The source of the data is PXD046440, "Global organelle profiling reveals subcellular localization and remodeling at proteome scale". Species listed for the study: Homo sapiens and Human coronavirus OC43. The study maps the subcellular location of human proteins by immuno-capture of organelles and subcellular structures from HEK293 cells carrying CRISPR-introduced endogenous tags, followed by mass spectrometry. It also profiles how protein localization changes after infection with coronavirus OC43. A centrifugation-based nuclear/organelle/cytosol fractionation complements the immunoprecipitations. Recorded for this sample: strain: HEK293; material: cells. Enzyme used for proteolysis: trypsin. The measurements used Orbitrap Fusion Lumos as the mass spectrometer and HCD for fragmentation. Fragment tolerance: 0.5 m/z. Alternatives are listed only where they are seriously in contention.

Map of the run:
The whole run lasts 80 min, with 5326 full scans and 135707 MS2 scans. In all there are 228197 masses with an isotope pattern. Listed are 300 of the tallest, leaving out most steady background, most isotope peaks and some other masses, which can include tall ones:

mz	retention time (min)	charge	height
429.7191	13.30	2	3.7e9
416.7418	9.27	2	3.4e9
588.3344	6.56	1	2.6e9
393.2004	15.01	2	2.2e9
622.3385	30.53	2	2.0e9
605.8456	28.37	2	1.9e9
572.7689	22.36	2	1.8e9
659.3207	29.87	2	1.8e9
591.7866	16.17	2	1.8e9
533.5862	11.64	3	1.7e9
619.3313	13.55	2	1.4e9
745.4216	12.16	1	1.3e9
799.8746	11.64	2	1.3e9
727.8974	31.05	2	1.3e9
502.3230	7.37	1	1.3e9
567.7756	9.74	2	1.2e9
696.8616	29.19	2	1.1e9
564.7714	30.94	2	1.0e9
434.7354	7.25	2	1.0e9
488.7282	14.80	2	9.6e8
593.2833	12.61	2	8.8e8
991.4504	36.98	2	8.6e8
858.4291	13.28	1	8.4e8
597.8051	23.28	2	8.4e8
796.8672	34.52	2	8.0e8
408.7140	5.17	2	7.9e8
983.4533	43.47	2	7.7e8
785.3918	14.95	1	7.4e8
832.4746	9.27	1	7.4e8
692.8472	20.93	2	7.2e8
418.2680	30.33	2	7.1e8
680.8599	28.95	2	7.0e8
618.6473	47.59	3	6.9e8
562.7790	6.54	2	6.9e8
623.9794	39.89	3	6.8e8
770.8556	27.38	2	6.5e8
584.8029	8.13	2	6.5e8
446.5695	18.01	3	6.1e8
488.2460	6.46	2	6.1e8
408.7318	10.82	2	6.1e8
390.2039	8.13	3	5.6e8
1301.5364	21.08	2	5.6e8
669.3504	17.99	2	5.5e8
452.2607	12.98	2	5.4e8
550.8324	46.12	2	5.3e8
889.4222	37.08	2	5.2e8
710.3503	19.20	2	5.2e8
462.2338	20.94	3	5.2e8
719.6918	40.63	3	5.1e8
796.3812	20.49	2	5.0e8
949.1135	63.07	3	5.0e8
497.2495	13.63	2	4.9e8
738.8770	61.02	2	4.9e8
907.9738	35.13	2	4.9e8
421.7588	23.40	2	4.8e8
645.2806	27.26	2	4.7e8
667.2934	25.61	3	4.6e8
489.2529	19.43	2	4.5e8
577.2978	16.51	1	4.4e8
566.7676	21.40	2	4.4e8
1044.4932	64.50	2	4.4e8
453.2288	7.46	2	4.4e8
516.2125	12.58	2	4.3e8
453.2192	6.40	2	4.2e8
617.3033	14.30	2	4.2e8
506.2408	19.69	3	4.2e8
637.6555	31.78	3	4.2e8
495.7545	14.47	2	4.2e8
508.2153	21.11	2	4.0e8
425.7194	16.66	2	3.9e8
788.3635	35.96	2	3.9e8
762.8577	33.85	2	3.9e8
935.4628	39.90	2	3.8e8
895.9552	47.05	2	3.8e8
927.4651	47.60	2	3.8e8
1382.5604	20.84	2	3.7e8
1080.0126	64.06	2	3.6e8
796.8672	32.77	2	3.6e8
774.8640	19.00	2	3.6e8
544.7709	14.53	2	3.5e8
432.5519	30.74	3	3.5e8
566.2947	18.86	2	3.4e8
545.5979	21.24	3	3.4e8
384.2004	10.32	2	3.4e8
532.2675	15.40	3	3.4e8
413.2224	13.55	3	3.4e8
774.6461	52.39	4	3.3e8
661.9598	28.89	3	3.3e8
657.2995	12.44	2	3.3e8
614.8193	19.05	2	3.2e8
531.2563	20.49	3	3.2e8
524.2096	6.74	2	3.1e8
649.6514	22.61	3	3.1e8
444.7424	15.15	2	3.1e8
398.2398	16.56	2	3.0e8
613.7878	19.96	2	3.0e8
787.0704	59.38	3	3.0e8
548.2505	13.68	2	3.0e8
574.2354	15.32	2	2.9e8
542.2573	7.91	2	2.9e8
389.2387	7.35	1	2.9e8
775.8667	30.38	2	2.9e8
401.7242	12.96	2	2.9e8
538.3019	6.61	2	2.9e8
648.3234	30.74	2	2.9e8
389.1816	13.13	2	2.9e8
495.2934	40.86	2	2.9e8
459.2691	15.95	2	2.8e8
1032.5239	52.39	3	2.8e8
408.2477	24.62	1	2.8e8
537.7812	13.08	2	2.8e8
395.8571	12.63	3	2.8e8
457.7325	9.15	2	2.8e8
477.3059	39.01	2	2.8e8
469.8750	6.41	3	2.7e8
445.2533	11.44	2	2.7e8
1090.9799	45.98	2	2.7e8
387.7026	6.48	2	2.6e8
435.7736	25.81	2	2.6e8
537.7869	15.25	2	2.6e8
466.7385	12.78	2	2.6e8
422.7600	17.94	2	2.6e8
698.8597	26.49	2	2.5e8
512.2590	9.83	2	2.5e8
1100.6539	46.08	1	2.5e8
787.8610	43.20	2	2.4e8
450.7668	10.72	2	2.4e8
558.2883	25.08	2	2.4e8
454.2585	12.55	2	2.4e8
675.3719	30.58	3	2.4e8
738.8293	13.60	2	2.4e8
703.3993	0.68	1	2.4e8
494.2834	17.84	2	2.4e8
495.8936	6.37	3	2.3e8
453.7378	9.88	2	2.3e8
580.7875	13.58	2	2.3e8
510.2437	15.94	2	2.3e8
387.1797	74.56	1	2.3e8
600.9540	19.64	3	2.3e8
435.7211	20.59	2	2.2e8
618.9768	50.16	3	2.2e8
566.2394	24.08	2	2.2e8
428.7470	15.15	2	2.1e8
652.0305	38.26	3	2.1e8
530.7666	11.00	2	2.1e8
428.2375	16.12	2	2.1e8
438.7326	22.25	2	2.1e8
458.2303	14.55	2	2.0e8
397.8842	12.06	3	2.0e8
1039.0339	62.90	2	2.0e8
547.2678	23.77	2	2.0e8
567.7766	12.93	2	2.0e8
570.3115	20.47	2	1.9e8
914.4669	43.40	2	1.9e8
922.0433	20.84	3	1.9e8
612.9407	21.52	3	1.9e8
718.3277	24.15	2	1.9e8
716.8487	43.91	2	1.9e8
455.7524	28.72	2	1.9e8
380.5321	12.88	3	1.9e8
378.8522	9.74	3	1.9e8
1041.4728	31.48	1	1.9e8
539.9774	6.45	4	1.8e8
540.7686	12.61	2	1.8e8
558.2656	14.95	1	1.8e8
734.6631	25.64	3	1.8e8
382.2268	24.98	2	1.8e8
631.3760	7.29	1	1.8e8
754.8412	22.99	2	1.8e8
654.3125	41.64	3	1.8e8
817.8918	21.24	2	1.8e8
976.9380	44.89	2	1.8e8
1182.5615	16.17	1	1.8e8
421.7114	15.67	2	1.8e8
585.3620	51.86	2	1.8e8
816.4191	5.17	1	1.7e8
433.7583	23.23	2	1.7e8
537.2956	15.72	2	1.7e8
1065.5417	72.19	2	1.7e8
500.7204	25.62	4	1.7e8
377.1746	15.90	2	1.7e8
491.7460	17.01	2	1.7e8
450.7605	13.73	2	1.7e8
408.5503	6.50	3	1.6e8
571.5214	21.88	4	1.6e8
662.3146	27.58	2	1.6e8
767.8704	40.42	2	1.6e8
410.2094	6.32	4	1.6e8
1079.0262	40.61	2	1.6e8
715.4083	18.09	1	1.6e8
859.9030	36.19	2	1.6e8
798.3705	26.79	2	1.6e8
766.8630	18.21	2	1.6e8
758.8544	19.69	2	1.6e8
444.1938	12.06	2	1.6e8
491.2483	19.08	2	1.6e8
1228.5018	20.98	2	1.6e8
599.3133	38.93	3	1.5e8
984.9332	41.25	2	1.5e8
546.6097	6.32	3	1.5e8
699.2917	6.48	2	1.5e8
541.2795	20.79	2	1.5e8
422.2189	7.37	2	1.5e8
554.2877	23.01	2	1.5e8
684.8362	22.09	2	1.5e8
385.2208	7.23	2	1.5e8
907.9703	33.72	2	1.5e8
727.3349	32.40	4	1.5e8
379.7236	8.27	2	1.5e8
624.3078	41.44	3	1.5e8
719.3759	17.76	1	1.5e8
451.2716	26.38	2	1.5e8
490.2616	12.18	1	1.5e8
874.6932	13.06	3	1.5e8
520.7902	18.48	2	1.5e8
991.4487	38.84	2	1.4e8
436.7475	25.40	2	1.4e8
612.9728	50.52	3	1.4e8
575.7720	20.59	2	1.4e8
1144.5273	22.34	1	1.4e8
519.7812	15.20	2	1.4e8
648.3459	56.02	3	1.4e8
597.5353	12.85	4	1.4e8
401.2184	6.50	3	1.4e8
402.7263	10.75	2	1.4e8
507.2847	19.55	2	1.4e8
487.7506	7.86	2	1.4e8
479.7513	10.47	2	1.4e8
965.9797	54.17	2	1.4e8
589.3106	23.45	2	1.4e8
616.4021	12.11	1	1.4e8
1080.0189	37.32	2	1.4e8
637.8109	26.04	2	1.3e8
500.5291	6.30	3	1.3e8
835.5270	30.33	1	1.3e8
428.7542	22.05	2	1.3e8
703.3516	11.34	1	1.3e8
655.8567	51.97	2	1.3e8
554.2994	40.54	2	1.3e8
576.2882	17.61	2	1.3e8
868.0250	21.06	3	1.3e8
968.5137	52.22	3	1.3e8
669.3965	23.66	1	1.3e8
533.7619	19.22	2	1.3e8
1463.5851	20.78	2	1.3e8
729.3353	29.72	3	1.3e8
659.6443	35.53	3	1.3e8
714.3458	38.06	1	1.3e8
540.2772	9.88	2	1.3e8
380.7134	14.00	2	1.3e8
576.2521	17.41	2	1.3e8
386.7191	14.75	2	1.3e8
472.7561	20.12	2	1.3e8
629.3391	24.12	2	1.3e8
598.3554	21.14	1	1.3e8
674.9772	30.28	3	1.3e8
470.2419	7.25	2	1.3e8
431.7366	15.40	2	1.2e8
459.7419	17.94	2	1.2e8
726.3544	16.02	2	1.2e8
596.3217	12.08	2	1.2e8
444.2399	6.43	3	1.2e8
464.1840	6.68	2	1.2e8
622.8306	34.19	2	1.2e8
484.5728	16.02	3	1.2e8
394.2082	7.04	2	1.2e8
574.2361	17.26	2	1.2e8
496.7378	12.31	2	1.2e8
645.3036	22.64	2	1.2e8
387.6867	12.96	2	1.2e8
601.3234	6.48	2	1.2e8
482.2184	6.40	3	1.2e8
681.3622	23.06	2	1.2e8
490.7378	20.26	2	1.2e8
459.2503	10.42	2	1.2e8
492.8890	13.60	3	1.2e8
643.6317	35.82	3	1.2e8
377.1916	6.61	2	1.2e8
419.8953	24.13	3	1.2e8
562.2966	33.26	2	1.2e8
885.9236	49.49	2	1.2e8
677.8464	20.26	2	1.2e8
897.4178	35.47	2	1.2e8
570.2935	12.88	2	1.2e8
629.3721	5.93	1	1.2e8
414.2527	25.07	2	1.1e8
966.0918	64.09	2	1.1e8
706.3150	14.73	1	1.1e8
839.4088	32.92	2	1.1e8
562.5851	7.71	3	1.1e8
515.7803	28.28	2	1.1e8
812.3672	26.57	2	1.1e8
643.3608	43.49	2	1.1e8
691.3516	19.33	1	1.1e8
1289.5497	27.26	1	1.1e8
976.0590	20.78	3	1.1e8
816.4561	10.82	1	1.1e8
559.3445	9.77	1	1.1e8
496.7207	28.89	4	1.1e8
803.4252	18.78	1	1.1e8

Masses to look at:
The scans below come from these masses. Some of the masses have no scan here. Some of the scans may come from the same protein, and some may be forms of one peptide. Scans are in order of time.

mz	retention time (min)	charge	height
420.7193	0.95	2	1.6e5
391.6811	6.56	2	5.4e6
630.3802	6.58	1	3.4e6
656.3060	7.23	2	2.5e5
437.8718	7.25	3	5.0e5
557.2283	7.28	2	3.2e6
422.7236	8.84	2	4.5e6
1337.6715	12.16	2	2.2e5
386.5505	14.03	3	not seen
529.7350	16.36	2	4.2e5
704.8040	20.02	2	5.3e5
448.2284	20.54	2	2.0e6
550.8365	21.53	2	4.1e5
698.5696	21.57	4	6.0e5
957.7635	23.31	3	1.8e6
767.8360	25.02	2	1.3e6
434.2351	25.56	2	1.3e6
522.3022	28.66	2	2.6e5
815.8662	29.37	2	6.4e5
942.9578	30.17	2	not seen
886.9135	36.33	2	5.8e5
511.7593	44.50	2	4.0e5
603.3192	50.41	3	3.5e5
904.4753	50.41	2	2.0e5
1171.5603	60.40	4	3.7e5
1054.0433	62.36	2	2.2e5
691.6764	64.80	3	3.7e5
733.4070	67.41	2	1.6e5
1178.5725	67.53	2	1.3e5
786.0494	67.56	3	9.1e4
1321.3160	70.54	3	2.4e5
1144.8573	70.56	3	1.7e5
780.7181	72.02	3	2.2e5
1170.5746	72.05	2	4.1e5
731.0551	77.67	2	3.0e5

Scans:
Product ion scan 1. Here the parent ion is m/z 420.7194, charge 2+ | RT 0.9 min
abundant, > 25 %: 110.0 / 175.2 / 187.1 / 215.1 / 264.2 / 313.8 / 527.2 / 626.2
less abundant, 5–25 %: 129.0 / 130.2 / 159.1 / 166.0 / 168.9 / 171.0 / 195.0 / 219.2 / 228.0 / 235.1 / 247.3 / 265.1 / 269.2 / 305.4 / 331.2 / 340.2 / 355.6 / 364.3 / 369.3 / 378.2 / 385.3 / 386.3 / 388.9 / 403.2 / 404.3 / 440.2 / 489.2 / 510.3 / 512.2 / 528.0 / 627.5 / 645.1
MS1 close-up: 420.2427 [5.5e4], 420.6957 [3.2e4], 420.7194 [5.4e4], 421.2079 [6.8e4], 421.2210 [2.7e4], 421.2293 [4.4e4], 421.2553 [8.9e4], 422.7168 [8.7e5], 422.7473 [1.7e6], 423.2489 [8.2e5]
Peptide: DVVSAHGR
Est. probability: 0.99
Labelled peaks:
110.0 → immonium H
175.2 → y1
187.1 → a2
215.1 → b2
264.2 → y5^2
313.8 → y6^2
369.3 → y3
440.2 → y4
527.2 → y5
528.0 → y5 isotope
626.2 → y6

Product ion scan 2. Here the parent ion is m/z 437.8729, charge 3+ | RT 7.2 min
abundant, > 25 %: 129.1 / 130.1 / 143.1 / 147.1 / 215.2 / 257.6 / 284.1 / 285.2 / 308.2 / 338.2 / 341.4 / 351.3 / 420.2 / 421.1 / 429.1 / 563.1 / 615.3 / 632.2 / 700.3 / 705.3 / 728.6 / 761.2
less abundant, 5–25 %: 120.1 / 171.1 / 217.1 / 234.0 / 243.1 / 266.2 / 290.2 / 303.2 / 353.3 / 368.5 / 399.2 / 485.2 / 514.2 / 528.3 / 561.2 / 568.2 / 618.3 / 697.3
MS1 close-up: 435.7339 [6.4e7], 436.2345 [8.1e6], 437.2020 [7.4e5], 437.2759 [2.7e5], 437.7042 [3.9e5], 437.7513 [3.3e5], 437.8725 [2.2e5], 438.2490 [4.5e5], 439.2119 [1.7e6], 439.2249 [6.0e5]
Peptide: GIHFSQQDDHK
Est. probability: 0.99
Labelled peaks:
120.1 → immonium F
129.1 → y1-H2O
143.1 → a2
147.1 → y1
171.1 → b2
257.6 → y6^3 or y4^2
266.2 → y2-H2O
284.1 → y2
290.2 → b3-H2O
308.2 → b3
399.2 → y3
429.1 → y7^2
514.2 → y4

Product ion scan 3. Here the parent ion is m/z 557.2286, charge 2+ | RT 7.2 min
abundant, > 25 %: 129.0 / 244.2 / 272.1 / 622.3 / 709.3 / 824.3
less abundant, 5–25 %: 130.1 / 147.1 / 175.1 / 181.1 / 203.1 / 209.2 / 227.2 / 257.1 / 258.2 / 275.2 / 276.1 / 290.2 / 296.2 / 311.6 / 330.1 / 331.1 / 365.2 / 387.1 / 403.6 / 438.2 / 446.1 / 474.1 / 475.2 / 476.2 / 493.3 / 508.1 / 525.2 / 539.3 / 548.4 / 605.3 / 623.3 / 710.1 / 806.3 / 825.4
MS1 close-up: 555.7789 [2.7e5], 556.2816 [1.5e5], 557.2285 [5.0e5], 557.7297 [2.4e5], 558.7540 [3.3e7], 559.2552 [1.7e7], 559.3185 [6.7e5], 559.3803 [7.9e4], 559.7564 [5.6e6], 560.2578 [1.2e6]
Peptide: EC[Carbamidomethyl]DSPSYQK
Est. probability: 0.99
Labelled peaks:
129.0 → y1-H2O
147.1 → y1
257.1 → y2-H2O
258.2 → y2-NH3
272.1 → b2-H2O
275.2 → y2
290.2 → b2
311.6 → y5^2
387.1 → b3-H2O
438.2 → y3
474.1 → b4-H2O
508.1 → y4-NH3
525.2 → y4
548.4 → prec-H2O^2
605.3 → y5-NH3
622.3 → y5
623.3 → y5 isotope
709.3 → y6
710.1 → y6 isotope
806.3 → y7-H2O
824.3 → y7
825.4 → y7 isotope

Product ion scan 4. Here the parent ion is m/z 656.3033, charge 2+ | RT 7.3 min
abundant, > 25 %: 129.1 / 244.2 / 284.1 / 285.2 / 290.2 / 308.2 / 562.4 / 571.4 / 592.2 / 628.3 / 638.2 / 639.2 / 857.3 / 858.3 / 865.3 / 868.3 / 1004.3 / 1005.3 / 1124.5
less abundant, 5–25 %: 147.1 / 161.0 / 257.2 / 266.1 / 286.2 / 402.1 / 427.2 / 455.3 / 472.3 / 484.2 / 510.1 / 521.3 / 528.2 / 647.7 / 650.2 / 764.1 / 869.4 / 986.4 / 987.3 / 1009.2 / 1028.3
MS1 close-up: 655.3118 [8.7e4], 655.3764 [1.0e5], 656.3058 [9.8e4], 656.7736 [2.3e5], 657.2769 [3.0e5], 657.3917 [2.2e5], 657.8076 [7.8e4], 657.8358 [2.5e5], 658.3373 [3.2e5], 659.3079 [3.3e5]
The same neutral mass as scan 2, in a different charge state and at about the same time. Recurring here: scan 2's b3, y1 and y2.
Peptide: GIHFSQQDDHK
Est. probability: 0.90
Labelled peaks:
129.1 → y1-H2O
147.1 → y1
266.1 → y2-H2O
284.1 → y2
308.2 → b3
427.2 → a4
455.3 → b4
571.4 → y9^2
628.3 → y10^2
857.3 → y7
858.3 → y7 isotope
986.4 → y8-H2O
1004.3 → y8
1005.3 → y8 isotope
1028.3 → b9
1124.5 → y9-NH3

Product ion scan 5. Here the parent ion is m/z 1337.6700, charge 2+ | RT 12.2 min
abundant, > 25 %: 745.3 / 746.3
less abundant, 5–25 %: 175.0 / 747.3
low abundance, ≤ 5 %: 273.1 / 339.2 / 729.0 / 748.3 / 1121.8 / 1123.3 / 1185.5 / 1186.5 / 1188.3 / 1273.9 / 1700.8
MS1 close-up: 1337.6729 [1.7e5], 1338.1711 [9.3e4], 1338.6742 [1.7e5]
Peptide: unidentified

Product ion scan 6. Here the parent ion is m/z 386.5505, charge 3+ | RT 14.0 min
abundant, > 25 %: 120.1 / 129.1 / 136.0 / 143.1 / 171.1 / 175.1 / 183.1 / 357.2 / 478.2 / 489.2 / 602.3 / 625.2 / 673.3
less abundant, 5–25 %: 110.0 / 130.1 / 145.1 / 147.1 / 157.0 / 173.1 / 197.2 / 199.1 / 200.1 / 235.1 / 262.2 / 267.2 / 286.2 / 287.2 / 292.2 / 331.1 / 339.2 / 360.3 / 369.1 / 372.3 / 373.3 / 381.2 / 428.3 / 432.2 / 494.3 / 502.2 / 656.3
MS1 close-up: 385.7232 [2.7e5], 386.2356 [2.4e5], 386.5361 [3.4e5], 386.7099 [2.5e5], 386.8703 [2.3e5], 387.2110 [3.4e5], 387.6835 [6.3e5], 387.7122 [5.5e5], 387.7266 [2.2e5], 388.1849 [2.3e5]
Peptide: RIASLDAANAR
Est. probability: 0.95
Labelled peaks:
129.1 → a1
136.0 → b2^2
157.0 → y1-H2O
171.1 → b3^2
175.1 → y1
360.3 → y3
428.3 → b4
502.2 → y5
656.3 → b6

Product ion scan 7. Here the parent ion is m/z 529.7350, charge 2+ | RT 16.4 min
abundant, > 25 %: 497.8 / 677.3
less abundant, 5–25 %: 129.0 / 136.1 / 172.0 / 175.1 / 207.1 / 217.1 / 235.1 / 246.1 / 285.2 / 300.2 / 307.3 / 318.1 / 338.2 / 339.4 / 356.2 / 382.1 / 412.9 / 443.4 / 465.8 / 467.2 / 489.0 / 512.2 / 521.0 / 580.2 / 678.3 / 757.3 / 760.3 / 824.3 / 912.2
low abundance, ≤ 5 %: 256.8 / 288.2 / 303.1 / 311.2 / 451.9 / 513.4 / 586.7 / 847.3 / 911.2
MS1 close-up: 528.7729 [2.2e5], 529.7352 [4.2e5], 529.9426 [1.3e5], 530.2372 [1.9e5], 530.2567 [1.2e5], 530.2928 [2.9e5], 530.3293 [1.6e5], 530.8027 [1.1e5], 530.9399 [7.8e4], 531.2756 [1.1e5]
Peptide: M[Oxidation]SM[Oxidation]PLEYR
Est. probability: 0.99
Labelled peaks:
136.1 → immonium Y
175.1 → y1
207.1 → a2
217.1 → b2-H2O
235.1 → b2
338.2 → y2
382.1 → b3
412.9 → y6^2
467.2 → y3
521.0 → prec-H2O^2
580.2 → y4
677.3 → y5
678.3 → y5 isotope
824.3 → y6

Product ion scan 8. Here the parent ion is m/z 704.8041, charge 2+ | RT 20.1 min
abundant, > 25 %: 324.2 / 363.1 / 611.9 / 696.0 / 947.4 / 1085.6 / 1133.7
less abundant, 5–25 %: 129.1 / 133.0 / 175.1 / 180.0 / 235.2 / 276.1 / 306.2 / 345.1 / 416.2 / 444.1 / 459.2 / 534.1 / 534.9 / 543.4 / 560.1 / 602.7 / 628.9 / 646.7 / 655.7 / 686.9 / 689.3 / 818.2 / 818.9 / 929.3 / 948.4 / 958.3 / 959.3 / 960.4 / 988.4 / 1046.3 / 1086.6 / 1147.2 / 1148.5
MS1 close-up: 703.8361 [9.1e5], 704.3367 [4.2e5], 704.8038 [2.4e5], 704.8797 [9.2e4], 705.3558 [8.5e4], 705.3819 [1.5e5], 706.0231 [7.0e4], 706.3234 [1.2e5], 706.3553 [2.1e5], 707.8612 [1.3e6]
Peptide: C[Carbamidomethyl]DSVEEETGINR
Est. probability: 0.99
Labelled peaks:
133.0 → a1
175.1 → y1
276.1 → b2
345.1 → b3-H2O or y6^2
363.1 → b3
444.1 → b4-H2O
459.2 → y4
560.1 → y5
689.3 → y6
696.0 → prec-H2O^2
818.2 → y7
929.3 → y8-H2O
947.4 → y8
948.4 → y8 isotope
1046.3 → y9
1133.7 → y10

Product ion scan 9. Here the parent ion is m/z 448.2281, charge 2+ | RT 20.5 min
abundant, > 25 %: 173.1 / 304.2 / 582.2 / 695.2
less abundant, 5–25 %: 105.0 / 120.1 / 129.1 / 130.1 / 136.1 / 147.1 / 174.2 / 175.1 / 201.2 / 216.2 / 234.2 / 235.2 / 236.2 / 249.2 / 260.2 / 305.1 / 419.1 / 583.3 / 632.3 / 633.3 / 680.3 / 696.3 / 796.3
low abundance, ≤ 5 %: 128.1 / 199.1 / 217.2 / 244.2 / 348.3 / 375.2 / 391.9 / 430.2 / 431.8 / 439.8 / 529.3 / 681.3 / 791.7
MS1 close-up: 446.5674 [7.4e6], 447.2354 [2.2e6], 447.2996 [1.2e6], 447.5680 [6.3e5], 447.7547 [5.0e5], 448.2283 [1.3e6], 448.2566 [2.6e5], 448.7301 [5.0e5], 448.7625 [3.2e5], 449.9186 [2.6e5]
Peptide: unidentified

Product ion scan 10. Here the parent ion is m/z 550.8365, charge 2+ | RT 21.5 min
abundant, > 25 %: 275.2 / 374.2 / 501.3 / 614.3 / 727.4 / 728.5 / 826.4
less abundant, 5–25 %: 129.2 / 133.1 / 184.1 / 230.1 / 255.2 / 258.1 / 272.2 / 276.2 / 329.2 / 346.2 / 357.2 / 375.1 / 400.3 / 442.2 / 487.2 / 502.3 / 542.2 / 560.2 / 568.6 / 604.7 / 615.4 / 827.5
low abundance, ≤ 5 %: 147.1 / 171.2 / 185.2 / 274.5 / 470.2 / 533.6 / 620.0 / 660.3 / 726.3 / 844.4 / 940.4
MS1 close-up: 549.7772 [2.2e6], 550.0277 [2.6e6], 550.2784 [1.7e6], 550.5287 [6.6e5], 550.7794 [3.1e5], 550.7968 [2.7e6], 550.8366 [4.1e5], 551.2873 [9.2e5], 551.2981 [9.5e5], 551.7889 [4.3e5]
Peptide: QKTELLLQK
Est. probability: 0.98
Labelled peaks:
129.2 → y1-H2O
147.1 → y1
258.1 → y2-NH3
275.2 → y2
357.2 → b6^2
470.2 → b4-NH3
487.2 → b4
501.3 → y4
502.3 → y4 isotope
614.3 → y5
615.4 → y5 isotope
726.3 → y6-NH3
826.4 → b7
827.5 → b7 isotope
844.4 → y7

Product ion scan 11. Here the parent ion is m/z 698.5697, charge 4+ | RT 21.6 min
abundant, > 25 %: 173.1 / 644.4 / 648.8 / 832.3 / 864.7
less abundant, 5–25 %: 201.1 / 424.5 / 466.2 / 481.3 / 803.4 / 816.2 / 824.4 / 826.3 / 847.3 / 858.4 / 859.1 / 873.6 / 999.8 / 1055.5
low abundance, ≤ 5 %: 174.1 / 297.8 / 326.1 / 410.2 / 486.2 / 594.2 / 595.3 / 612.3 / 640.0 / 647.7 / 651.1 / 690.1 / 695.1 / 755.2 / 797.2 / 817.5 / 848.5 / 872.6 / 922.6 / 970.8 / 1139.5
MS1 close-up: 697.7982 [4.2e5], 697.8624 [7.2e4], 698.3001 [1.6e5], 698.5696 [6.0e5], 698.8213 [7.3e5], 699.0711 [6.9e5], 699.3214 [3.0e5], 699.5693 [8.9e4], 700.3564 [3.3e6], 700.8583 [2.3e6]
Peptide: SLPSGSHQGPVIY[Phospho]AQLDHSGGHHSDK
Est. probability: 0.95
Labelled peaks:
173.1 → a2
201.1 → b2
481.3 → y9^2
486.2 → y4
595.3 → y11^2
695.1 → y13^2
755.2 → y20^3
803.4 → y22^3
816.2 → y14^2
824.4 → y8
826.3 → y23-H2O^3
832.3 → y23^3
858.4 → b16^2
864.7 → y24^3
922.6 → y16^2
970.8 → y17^2
999.8 → y18^2

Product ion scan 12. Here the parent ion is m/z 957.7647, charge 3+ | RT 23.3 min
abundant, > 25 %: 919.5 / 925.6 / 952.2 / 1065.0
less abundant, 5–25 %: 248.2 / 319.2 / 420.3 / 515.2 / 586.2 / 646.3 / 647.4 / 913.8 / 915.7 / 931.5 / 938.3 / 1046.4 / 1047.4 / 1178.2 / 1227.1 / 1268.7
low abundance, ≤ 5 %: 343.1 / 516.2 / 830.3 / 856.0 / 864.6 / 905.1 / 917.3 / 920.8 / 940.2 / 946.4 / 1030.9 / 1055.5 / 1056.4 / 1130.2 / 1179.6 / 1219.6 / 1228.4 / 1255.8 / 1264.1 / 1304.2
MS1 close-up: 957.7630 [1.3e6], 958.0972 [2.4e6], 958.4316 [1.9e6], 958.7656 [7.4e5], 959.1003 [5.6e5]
Peptide: unassigned

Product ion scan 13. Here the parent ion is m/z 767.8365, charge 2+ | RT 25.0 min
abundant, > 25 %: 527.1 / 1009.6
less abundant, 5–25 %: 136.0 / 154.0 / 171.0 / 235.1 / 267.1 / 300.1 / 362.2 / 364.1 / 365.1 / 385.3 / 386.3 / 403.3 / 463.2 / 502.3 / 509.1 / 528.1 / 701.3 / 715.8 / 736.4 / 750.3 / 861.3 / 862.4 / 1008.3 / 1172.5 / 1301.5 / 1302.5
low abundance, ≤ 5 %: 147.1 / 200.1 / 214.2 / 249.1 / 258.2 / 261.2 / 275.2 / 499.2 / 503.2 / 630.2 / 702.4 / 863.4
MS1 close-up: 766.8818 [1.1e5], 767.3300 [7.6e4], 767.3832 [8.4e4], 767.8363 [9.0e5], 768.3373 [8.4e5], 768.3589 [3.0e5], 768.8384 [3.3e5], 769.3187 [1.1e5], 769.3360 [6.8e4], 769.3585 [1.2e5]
Peptide: SM[Oxidation]EYFC[Carbamidomethyl]AQVQQK
Est. probability: 0.99
Labelled peaks:
136.0 → immonium Y
147.1 → y1
235.1 → b2
258.2 → y2-NH3
275.2 → y2
364.1 → b3
385.3 → y3-H2O
386.3 → y3-NH3
403.3 → y3
499.2 → a4
502.3 → y4
509.1 → b4-H2O
527.1 → b4
528.1 → b4 isotope
630.2 → y5
701.3 → y6
861.3 → y7
1008.3 → y8

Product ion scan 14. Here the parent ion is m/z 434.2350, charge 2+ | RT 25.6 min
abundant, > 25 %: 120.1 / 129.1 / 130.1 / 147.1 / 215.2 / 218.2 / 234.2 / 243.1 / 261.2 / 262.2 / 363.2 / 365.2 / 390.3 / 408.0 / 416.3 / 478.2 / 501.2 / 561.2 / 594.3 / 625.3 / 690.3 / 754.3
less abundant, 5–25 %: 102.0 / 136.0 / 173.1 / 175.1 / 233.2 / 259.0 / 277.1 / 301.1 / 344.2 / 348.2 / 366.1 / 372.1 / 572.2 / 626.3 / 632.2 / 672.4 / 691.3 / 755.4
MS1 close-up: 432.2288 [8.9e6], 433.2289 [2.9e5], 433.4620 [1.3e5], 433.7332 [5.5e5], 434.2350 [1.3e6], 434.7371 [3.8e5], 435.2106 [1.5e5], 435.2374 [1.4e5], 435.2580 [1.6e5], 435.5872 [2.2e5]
Peptide: LEM[Oxidation]IFAK
Est. probability: 0.99
Labelled peaks:
120.1 → immonium F
129.1 → y1-H2O
147.1 → y1
215.2 → a2
218.2 → y2
243.1 → b2
348.2 → y3-NH3
365.2 → y3
366.1 → y3 isotope
372.1 → b3-H2O
390.3 → b3
478.2 → y4
625.3 → y5
626.3 → y5 isotope
632.2 → b5-H2O
754.3 → y6
755.4 → y6 isotope

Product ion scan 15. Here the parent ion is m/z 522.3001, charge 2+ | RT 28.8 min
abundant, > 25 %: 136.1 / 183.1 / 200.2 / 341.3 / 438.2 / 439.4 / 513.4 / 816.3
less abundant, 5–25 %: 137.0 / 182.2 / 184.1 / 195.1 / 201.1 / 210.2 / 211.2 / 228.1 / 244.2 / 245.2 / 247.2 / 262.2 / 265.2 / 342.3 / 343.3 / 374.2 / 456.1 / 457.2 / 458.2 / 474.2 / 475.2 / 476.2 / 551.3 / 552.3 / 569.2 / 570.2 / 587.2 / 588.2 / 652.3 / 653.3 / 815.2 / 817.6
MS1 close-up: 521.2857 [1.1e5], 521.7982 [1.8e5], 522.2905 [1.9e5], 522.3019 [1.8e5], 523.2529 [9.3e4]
Peptide: INGM[Oxidation]VGLVPK
Est. probability: 0.95
Labelled peaks:
200.2 → a2
210.2 → b2-H2O
228.1 → b2
244.2 → y2
438.2 → y4-H2O
570.2 → b6-H2O
588.2 → b6
816.3 → y8

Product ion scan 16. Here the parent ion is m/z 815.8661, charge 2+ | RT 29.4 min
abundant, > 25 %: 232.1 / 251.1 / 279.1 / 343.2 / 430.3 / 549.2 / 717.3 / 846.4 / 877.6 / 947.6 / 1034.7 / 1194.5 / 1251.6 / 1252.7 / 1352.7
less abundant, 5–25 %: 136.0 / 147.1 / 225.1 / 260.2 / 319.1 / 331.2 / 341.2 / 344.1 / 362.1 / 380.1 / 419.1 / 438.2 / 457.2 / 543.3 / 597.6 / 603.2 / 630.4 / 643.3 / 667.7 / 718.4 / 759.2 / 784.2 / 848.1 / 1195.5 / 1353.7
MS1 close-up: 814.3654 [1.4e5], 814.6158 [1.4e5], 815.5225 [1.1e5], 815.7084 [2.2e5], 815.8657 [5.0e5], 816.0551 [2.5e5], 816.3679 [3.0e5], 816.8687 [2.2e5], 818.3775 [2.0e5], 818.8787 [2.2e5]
Peptide: DYTGC[Carbamidomethyl]STSESLSPVK
Est. probability: 0.99
Labelled peaks:
136.0 → immonium Y
147.1 → y1
251.1 → a2
279.1 → b2
343.2 → y3
362.1 → b3-H2O
380.1 → b3
419.1 → b4-H2O
430.3 → y4
543.3 → y5
630.4 → y6
846.4 → y8
947.6 → y9
1034.7 → y10
1194.5 → y11
1195.5 → y11 isotope
1251.6 → y12
1252.7 → y12 isotope
1352.7 → y13
1353.7 → y13 isotope

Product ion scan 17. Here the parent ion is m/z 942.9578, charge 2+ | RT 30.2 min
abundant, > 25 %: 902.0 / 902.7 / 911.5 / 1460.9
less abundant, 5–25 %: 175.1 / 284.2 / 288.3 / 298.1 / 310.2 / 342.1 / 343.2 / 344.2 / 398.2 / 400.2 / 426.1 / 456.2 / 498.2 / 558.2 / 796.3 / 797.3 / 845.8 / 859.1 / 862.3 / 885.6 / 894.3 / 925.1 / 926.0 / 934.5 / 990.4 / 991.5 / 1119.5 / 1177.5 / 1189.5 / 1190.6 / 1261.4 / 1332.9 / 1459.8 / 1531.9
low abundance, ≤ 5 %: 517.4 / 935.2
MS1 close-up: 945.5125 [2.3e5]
Peptide: GPEAAGAAAAQQGGYEIPAR
Est. probability: 0.90
Labelled peaks:
175.1 → y1
284.2 → b3
343.2 → y3
398.2 → a5
426.1 → b5
456.2 → y4
862.3 → y8
990.4 → y9
991.5 → y9 isotope
1119.5 → b14-H2O
1189.5 → y11
1459.8 → y15

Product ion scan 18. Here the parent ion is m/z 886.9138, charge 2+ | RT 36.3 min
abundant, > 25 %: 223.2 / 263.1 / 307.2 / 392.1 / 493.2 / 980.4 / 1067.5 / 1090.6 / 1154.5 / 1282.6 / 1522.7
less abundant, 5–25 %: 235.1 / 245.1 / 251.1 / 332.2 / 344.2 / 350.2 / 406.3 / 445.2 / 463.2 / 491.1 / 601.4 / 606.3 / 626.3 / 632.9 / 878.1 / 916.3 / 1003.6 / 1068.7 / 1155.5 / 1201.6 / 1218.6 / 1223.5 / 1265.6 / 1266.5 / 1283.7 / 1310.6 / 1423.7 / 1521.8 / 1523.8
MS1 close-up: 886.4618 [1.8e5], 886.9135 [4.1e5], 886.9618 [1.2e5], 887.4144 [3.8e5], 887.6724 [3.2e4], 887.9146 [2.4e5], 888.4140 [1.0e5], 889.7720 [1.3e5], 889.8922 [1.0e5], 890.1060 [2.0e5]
Peptide: FDEVQSSGGM[Oxidation]ILSVC[Carbamidomethyl]K
Est. probability: 0.99
Labelled peaks:
235.1 → a2
245.1 → b2-H2O
263.1 → b2
307.2 → y2
392.1 → b3
406.3 → y3
463.2 → a4
491.1 → b4
493.2 → y4
606.3 → y5
632.9 → y12-H2O^2
878.1 → prec-H2O^2
980.4 → y9
1067.5 → y10
1068.7 → y10 isotope
1154.5 → y11
1155.5 → y11 isotope
1265.6 → y12-NH3
1266.5 → y12-NH3 isotope
1282.6 → y12
1283.7 → y12 isotope

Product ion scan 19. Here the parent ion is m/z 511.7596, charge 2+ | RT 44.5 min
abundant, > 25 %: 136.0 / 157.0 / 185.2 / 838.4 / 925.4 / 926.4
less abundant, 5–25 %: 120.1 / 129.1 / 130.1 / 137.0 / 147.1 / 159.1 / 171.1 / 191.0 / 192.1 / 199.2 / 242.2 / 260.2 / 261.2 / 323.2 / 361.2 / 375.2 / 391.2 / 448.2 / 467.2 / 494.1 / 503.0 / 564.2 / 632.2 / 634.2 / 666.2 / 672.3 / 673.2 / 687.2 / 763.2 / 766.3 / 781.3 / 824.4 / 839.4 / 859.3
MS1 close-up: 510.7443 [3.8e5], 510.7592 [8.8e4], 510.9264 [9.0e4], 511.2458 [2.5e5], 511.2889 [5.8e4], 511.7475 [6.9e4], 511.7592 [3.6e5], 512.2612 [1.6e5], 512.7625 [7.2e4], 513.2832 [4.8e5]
Peptide: PSGFWGMIK
Est. probability: 0.99
Labelled peaks:
120.1 → immonium F
129.1 → y1-H2O
147.1 → y1
157.0 → a2
159.1 → immonium W
185.2 → b2
242.2 → y2-H2O or b3
260.2 → y2
361.2 → a4
391.2 → y3
448.2 → y4
503.0 → prec-H2O^2
632.2 → b6
634.2 → y5
763.2 → b7
781.3 → y6
838.4 → y7
839.4 → y7 isotope
925.4 → y8
926.4 → y8 isotope

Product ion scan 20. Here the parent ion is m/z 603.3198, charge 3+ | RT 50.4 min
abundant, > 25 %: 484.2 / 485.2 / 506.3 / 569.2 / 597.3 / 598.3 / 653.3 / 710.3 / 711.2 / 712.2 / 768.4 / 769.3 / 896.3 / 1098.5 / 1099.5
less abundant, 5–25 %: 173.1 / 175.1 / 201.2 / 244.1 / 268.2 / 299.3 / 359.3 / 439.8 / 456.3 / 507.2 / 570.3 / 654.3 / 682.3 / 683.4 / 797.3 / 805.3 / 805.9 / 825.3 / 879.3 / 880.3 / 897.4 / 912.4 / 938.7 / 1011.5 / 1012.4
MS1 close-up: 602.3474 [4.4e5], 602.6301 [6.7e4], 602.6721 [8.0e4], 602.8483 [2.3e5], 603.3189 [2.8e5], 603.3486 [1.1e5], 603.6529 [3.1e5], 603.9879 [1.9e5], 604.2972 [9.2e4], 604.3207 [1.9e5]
Peptide: RVNNLISDQDFFALR
Est. probability: 0.99
Labelled peaks:
175.1 → y1
299.3 → b5^2
359.3 → y3
439.8 → y7-H2O^2
456.3 → a4
484.2 → b4
485.2 → b4 isotope
506.3 → y4
507.2 → y4 isotope
653.3 → y5
710.3 → b6
768.4 → y6
769.3 → y6 isotope
797.3 → b7
896.3 → y7
897.4 → y7 isotope
912.4 → b8
1011.5 → y8
1098.5 → y9
1099.5 → y9 isotope

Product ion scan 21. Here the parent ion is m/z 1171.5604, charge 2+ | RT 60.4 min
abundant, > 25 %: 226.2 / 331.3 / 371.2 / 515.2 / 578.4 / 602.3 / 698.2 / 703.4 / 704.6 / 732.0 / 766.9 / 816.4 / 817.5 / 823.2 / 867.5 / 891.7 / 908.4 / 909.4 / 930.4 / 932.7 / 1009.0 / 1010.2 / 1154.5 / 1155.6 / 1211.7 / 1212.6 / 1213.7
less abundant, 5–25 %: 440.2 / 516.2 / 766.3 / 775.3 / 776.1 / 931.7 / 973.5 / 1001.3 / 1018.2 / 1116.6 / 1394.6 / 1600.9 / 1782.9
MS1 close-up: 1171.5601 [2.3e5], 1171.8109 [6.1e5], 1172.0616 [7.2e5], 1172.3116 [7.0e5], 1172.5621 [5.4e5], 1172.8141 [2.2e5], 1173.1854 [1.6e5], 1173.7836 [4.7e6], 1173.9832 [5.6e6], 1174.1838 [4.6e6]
Peptide: KEEEC[Carbamidomethyl]ESYTVRDLLVTNTR
Est. probability: 0.35
Close rivals: DGSGTPSRHSLSGSSPGM[Oxidation]KDIPR, 0.25
Labelled peaks (first sequence):
703.4 → y6
816.4 → y7
817.5 → y7 isotope
931.7 → y8
1394.6 → b11-NH3

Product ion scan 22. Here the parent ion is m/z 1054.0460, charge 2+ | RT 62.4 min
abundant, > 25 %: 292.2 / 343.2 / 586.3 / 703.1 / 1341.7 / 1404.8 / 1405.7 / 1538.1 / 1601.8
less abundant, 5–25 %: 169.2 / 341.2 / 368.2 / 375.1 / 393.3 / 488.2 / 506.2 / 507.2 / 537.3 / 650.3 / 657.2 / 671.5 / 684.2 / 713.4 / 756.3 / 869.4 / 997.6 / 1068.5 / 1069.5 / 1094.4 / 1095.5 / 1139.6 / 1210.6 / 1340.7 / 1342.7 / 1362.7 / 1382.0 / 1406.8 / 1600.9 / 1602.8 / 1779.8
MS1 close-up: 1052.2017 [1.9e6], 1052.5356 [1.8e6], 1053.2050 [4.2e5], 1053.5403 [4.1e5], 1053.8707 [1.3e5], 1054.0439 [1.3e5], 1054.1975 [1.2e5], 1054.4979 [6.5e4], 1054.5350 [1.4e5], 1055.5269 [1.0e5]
Peptide: DVLPTDGQAAAAQLVAGWPAR
Est. probability: 0.99
Labelled peaks:
343.2 → y3
586.3 → y5
657.2 → y6
756.3 → y7
869.4 → y8 or a9
997.6 → y9
1068.5 → y10
1069.5 → y10 isotope
1139.6 → y11
1210.6 → y12
1779.8 → y18

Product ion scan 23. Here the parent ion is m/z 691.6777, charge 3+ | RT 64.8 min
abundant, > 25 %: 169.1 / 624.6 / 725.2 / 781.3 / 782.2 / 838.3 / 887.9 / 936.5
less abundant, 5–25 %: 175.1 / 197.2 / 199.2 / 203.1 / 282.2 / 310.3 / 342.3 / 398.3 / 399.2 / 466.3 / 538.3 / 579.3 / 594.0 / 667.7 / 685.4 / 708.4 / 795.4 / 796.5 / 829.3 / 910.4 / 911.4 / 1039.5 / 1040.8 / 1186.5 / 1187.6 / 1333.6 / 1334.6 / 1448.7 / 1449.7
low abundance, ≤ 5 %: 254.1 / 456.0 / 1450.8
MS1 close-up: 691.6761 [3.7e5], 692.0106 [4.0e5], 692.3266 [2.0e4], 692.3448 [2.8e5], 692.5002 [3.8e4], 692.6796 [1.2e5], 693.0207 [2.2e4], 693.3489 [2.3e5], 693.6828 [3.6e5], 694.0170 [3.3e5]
Peptide: unassigned

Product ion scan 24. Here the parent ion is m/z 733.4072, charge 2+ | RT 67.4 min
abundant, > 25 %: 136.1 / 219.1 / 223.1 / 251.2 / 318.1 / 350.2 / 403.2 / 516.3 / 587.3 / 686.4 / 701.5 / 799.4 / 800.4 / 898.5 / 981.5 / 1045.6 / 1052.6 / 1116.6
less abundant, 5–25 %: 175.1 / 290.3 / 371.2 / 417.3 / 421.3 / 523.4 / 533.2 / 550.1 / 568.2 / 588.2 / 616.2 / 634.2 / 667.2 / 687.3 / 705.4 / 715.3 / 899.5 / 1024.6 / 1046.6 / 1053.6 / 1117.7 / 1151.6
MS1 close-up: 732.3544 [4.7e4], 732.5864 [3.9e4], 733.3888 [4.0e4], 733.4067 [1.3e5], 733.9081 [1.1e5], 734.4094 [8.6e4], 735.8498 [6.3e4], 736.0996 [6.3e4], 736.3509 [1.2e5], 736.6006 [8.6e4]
Peptide: SYVAM[Oxidation]VIVALIDR
Est. probability: 0.99
Labelled peaks:
136.1 → immonium Y
175.1 → y1
223.1 → a2
251.2 → b2
290.3 → y2
350.2 → b3
403.2 → y3
421.3 → b4
516.3 → y4
523.4 → y9^2
550.1 → b5-H2O
568.2 → b5
587.3 → y5
588.2 → y5 isotope
667.2 → b6
686.4 → y6
687.3 → y6 isotope
799.4 → y7
800.4 → y7 isotope
898.5 → y8
899.5 → y8 isotope
1045.6 → y9
1046.6 → y9 isotope
1116.6 → y10
1117.7 → y10 isotope

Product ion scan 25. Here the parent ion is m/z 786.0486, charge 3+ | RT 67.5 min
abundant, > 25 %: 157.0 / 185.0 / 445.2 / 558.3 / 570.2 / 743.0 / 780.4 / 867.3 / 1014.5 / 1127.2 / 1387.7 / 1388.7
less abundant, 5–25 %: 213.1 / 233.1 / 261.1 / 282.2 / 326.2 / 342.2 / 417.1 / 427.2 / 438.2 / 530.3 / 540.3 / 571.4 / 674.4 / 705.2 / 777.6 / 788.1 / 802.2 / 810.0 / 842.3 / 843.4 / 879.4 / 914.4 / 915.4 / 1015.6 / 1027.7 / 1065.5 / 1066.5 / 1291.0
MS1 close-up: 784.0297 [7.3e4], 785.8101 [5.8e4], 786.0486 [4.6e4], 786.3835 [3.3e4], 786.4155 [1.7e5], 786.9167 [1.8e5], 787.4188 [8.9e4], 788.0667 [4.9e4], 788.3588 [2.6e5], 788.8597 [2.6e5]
Peptide: LM[Oxidation]DQVAPPM[Oxidation]YIWEQLASGFK
Est. probability: 0.90
Labelled peaks:
233.1 → a2
261.1 → b2
438.2 → y4
674.4 → b6
780.4 → prec-H2O^3
842.3 → y14^2
879.4 → y8
915.4 → b15-H2O^2
1065.5 → y9
1066.5 → y9 isotope

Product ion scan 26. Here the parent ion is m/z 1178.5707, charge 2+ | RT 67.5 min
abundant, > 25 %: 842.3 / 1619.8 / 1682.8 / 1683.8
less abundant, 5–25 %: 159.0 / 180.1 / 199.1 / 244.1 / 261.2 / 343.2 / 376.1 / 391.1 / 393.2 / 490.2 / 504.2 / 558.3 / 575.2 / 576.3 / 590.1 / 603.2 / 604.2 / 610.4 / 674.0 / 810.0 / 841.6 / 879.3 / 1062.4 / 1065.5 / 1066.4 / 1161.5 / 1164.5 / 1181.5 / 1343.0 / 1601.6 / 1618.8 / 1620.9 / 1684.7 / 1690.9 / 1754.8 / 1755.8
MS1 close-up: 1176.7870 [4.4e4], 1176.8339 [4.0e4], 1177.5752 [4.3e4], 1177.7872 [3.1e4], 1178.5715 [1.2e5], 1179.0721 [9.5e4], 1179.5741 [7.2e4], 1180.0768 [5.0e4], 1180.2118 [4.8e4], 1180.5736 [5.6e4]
The same neutral mass as scan 25, at another charge and at about the same time. The peaks in common include scan 25's b2, b6, y8, y9 and y14^2.
Peptide: LM[Oxidation]DQVAPPM[Oxidation]YIWEQLASGFK
Est. probability: 0.90
Labelled peaks:
159.0 → immonium W
261.2 → b2
376.1 → b3
504.2 → b4
575.2 → a5
590.1 → y10^2
603.2 → b5
674.0 → b6
842.3 → y14^2
879.3 → y8
1065.5 → y9
1161.5 → b10-NH3 or y10-NH3
1682.8 → y14

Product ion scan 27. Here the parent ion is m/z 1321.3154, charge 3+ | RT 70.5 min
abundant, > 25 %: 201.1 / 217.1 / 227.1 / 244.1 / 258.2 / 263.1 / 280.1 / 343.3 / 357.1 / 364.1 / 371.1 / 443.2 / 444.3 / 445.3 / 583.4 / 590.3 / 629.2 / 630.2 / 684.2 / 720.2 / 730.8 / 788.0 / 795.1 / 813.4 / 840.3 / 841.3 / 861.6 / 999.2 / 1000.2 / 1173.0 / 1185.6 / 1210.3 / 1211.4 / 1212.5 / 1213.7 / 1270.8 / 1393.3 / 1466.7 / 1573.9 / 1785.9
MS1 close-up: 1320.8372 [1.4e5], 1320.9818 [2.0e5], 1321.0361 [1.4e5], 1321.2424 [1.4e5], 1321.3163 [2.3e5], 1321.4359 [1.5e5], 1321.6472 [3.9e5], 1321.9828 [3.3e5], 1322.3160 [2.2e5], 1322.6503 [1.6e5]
Peptide: unidentified

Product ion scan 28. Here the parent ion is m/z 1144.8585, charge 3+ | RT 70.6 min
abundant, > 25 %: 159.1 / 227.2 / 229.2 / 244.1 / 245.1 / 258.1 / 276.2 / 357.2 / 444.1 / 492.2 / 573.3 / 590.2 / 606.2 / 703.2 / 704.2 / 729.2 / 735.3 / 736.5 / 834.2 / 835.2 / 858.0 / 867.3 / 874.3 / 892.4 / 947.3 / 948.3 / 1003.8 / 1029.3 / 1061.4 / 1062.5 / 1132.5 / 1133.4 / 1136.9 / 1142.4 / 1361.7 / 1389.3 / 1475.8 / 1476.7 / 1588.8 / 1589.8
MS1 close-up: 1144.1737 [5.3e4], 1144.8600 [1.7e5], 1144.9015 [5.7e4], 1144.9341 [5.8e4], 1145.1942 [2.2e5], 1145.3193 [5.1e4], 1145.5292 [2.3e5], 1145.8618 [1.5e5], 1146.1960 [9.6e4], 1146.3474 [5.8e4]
Peptide: QM[Oxidation]GQEIGNELDEQNEIIDDLANLVENTDEK
Est. probability: 0.90
Labelled peaks:
258.1 → y2-H2O or b2-H2O
276.2 → y2
444.1 → b4-NH3
492.2 → y4
590.2 → b5
606.2 → y5
703.2 → b6
704.2 → b6 isotope
735.3 → y6
834.2 → y7
874.3 → b8
947.3 → y8
1061.4 → y9
1132.5 → y10
1475.8 → y13
1588.8 → y14
1589.8 → y14 isotope

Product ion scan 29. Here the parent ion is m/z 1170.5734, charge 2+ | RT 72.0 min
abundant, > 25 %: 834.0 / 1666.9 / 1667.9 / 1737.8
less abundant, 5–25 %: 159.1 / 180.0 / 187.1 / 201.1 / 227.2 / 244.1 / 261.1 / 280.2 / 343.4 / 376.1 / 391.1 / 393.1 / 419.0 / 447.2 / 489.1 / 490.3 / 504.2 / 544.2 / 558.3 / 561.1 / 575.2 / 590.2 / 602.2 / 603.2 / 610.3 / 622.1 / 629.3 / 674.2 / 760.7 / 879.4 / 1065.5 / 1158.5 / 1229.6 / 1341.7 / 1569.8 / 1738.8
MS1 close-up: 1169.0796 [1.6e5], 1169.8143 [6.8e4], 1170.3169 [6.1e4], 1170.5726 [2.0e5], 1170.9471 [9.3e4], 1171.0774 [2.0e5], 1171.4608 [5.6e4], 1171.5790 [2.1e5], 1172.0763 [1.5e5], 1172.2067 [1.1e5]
Compared with scan 25, the neutral mass is about 15.99 Da lighter. Shared peaks include scan 25's b2, b6, y8 and y9. Shifted by that mass, divided by the ion's charge: scan 25's y14^2 to 834.0.
Peptide: LM[Oxidation]DQVAPPMYIWEQLASGFK
Est. probability: 0.99
Labelled peaks:
159.1 → immonium W
244.1 → b2-NH3
261.1 → b2
376.1 → b3
504.2 → b4
575.2 → a5
590.2 → y10^2
603.2 → b5
674.2 → b6
834.0 → y14^2
879.4 → y8
1065.5 → y9
1341.7 → y11
1569.8 → y13
1666.9 → y14
1667.9 → y14 isotope
1737.8 → y15
1738.8 → y15 isotope

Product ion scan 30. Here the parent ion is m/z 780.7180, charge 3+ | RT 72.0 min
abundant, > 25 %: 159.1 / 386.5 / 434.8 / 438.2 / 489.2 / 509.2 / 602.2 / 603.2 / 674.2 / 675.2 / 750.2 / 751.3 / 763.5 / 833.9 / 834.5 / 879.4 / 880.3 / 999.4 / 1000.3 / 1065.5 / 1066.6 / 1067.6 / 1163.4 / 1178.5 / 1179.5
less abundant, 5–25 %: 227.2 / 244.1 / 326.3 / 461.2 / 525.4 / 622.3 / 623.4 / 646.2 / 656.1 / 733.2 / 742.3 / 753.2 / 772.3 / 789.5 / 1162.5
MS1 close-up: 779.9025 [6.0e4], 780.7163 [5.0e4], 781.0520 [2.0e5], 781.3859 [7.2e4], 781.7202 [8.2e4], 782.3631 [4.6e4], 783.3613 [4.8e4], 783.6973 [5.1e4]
The same neutral mass as scan 29, in a different charge state and at about the same time. Recurring here: scan 29's b5, b6, y8, y9 and y14^2.
Peptide: LM[Oxidation]DQVAPPMYIWEQLASGFK
Est. probability: 0.99
Labelled peaks:
159.1 → immonium W
434.8 → b8^2
438.2 → y4
509.2 → y5
603.2 → b5
622.3 → y6
646.2 → a6
674.2 → b6
675.2 → b6 isotope
733.2 → y7-NH3
750.2 → y7
751.3 → y7 isotope
753.2 → b7-H2O
833.9 → y14^2
879.4 → y8
999.4 → b9
1065.5 → y9
1066.6 → y9 isotope
1162.5 → b10
1178.5 → y10

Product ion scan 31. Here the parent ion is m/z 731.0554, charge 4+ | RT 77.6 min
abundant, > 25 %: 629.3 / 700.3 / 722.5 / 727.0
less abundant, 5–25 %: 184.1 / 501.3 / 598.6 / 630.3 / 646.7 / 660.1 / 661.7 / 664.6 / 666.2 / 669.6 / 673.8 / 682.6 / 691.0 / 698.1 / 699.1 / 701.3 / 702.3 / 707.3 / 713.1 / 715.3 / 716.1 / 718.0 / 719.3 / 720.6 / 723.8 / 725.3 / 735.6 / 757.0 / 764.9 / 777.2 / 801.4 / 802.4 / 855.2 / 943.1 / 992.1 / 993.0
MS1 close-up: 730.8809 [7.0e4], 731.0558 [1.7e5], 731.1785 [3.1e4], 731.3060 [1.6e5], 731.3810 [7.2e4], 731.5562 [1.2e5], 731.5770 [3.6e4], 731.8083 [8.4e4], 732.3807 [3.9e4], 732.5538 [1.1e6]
Peptide: unidentified

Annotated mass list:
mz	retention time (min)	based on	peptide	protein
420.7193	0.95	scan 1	DVVSAHGR	SCLT1
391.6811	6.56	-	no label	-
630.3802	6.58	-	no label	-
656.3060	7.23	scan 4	GIHFSQQDDHK	LYSMD3
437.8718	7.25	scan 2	GIHFSQQDDHK	LYSMD3
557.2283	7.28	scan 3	EC[Carbamidomethyl]DSPSYQK	CT45A2 (or a close relative)
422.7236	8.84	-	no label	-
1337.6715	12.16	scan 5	no label	-
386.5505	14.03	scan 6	RIASLDAANAR	DAB2IP
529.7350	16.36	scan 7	M[Oxidation]SM[Oxidation]PLEYR	GPR89A
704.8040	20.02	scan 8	C[Carbamidomethyl]DSVEEETGINR	HMGCR
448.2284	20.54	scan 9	no label	-
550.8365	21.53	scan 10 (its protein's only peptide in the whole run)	QKTELLLQK	CEP152 (rests on one peptide)
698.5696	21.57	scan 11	SLPSGSHQGPVIY[Phospho]AQLDHSGGHHSDK	MPZL1
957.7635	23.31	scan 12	no label	-
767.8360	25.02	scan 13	SM[Oxidation]EYFC[Carbamidomethyl]AQVQQK	CLASP2
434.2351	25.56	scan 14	LEM[Oxidation]IFAK	CLASP2
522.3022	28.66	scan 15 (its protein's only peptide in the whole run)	INGM[Oxidation]VGLVPK	NCK1 (rests on one peptide)
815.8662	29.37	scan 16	DYTGC[Carbamidomethyl]STSESLSPVK	MPZL1
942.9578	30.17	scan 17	GPEAAGAAAAQQGGYEIPAR	KLC3
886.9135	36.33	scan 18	FDEVQSSGGM[Oxidation]ILSVC[Carbamidomethyl]K	CLASP2
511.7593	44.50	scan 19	PSGFWGMIK	GPR89A
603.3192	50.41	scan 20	RVNNLISDQDFFALR	LYSMD3
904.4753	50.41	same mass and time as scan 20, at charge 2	RVNNLISDQDFFALR	LYSMD3
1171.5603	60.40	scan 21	KEEEC[Carbamidomethyl]ESYTVRDLLVTNTR (only a guess)	-
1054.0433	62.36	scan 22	DVLPTDGQAAAAQLVAGWPAR	DAB2IP
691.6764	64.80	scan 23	no label	-
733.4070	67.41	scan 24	SYVAM[Oxidation]VIVALIDR	CLASP2
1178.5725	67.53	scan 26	LM[Oxidation]DQVAPPM[Oxidation]YIWEQLASGFK	CLASP2
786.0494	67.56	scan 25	LM[Oxidation]DQVAPPM[Oxidation]YIWEQLASGFK	CLASP2
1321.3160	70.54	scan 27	no label	-
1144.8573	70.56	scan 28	QM[Oxidation]GQEIGNELDEQNEIIDDLANLVENTDEK	STX8
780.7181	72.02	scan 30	LM[Oxidation]DQVAPPMYIWEQLASGFK	CLASP2
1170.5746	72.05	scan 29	LM[Oxidation]DQVAPPMYIWEQLASGFK	CLASP2
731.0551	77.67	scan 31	no label	-

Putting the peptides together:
- Scans 2, 4 and 20: 2 peptides of LysM and putative peptidoglycan-binding domain-containing protein 3 (LYSMD3, Q7Z3D4). These scans cover residues 91-105 and 281-291 of its 306 residues.
- Scans 6 and 22: 2 peptides of Disabled homolog 2-interacting protein (DAB2IP, Q5VWQ8). These scans cover residues 768-788 and 1137-1147 of its 1189 residues.
- Scans 7 and 19: 2 peptides of Golgi pH regulator A (GPR89A, B7ZAQ6). These scans cover residues 224-232 and 400-407 of its 455 residues.
- Scans 11 and 16: 2 peptides of Myelin protein zero-like protein 1 (MPZL1, O95297). These scans cover residues 199-213 and 229-254 of its 269 residues.
- Scans 13, 14, 18, 24, 25, 26, 29 and 30: 5 peptides of Isoform 3 of CLIP-associating protein 2 (CLASP2, O75122-3). These scans cover residues 5-16, 87-99, 118-137 and 216-238 of its 1515 residues.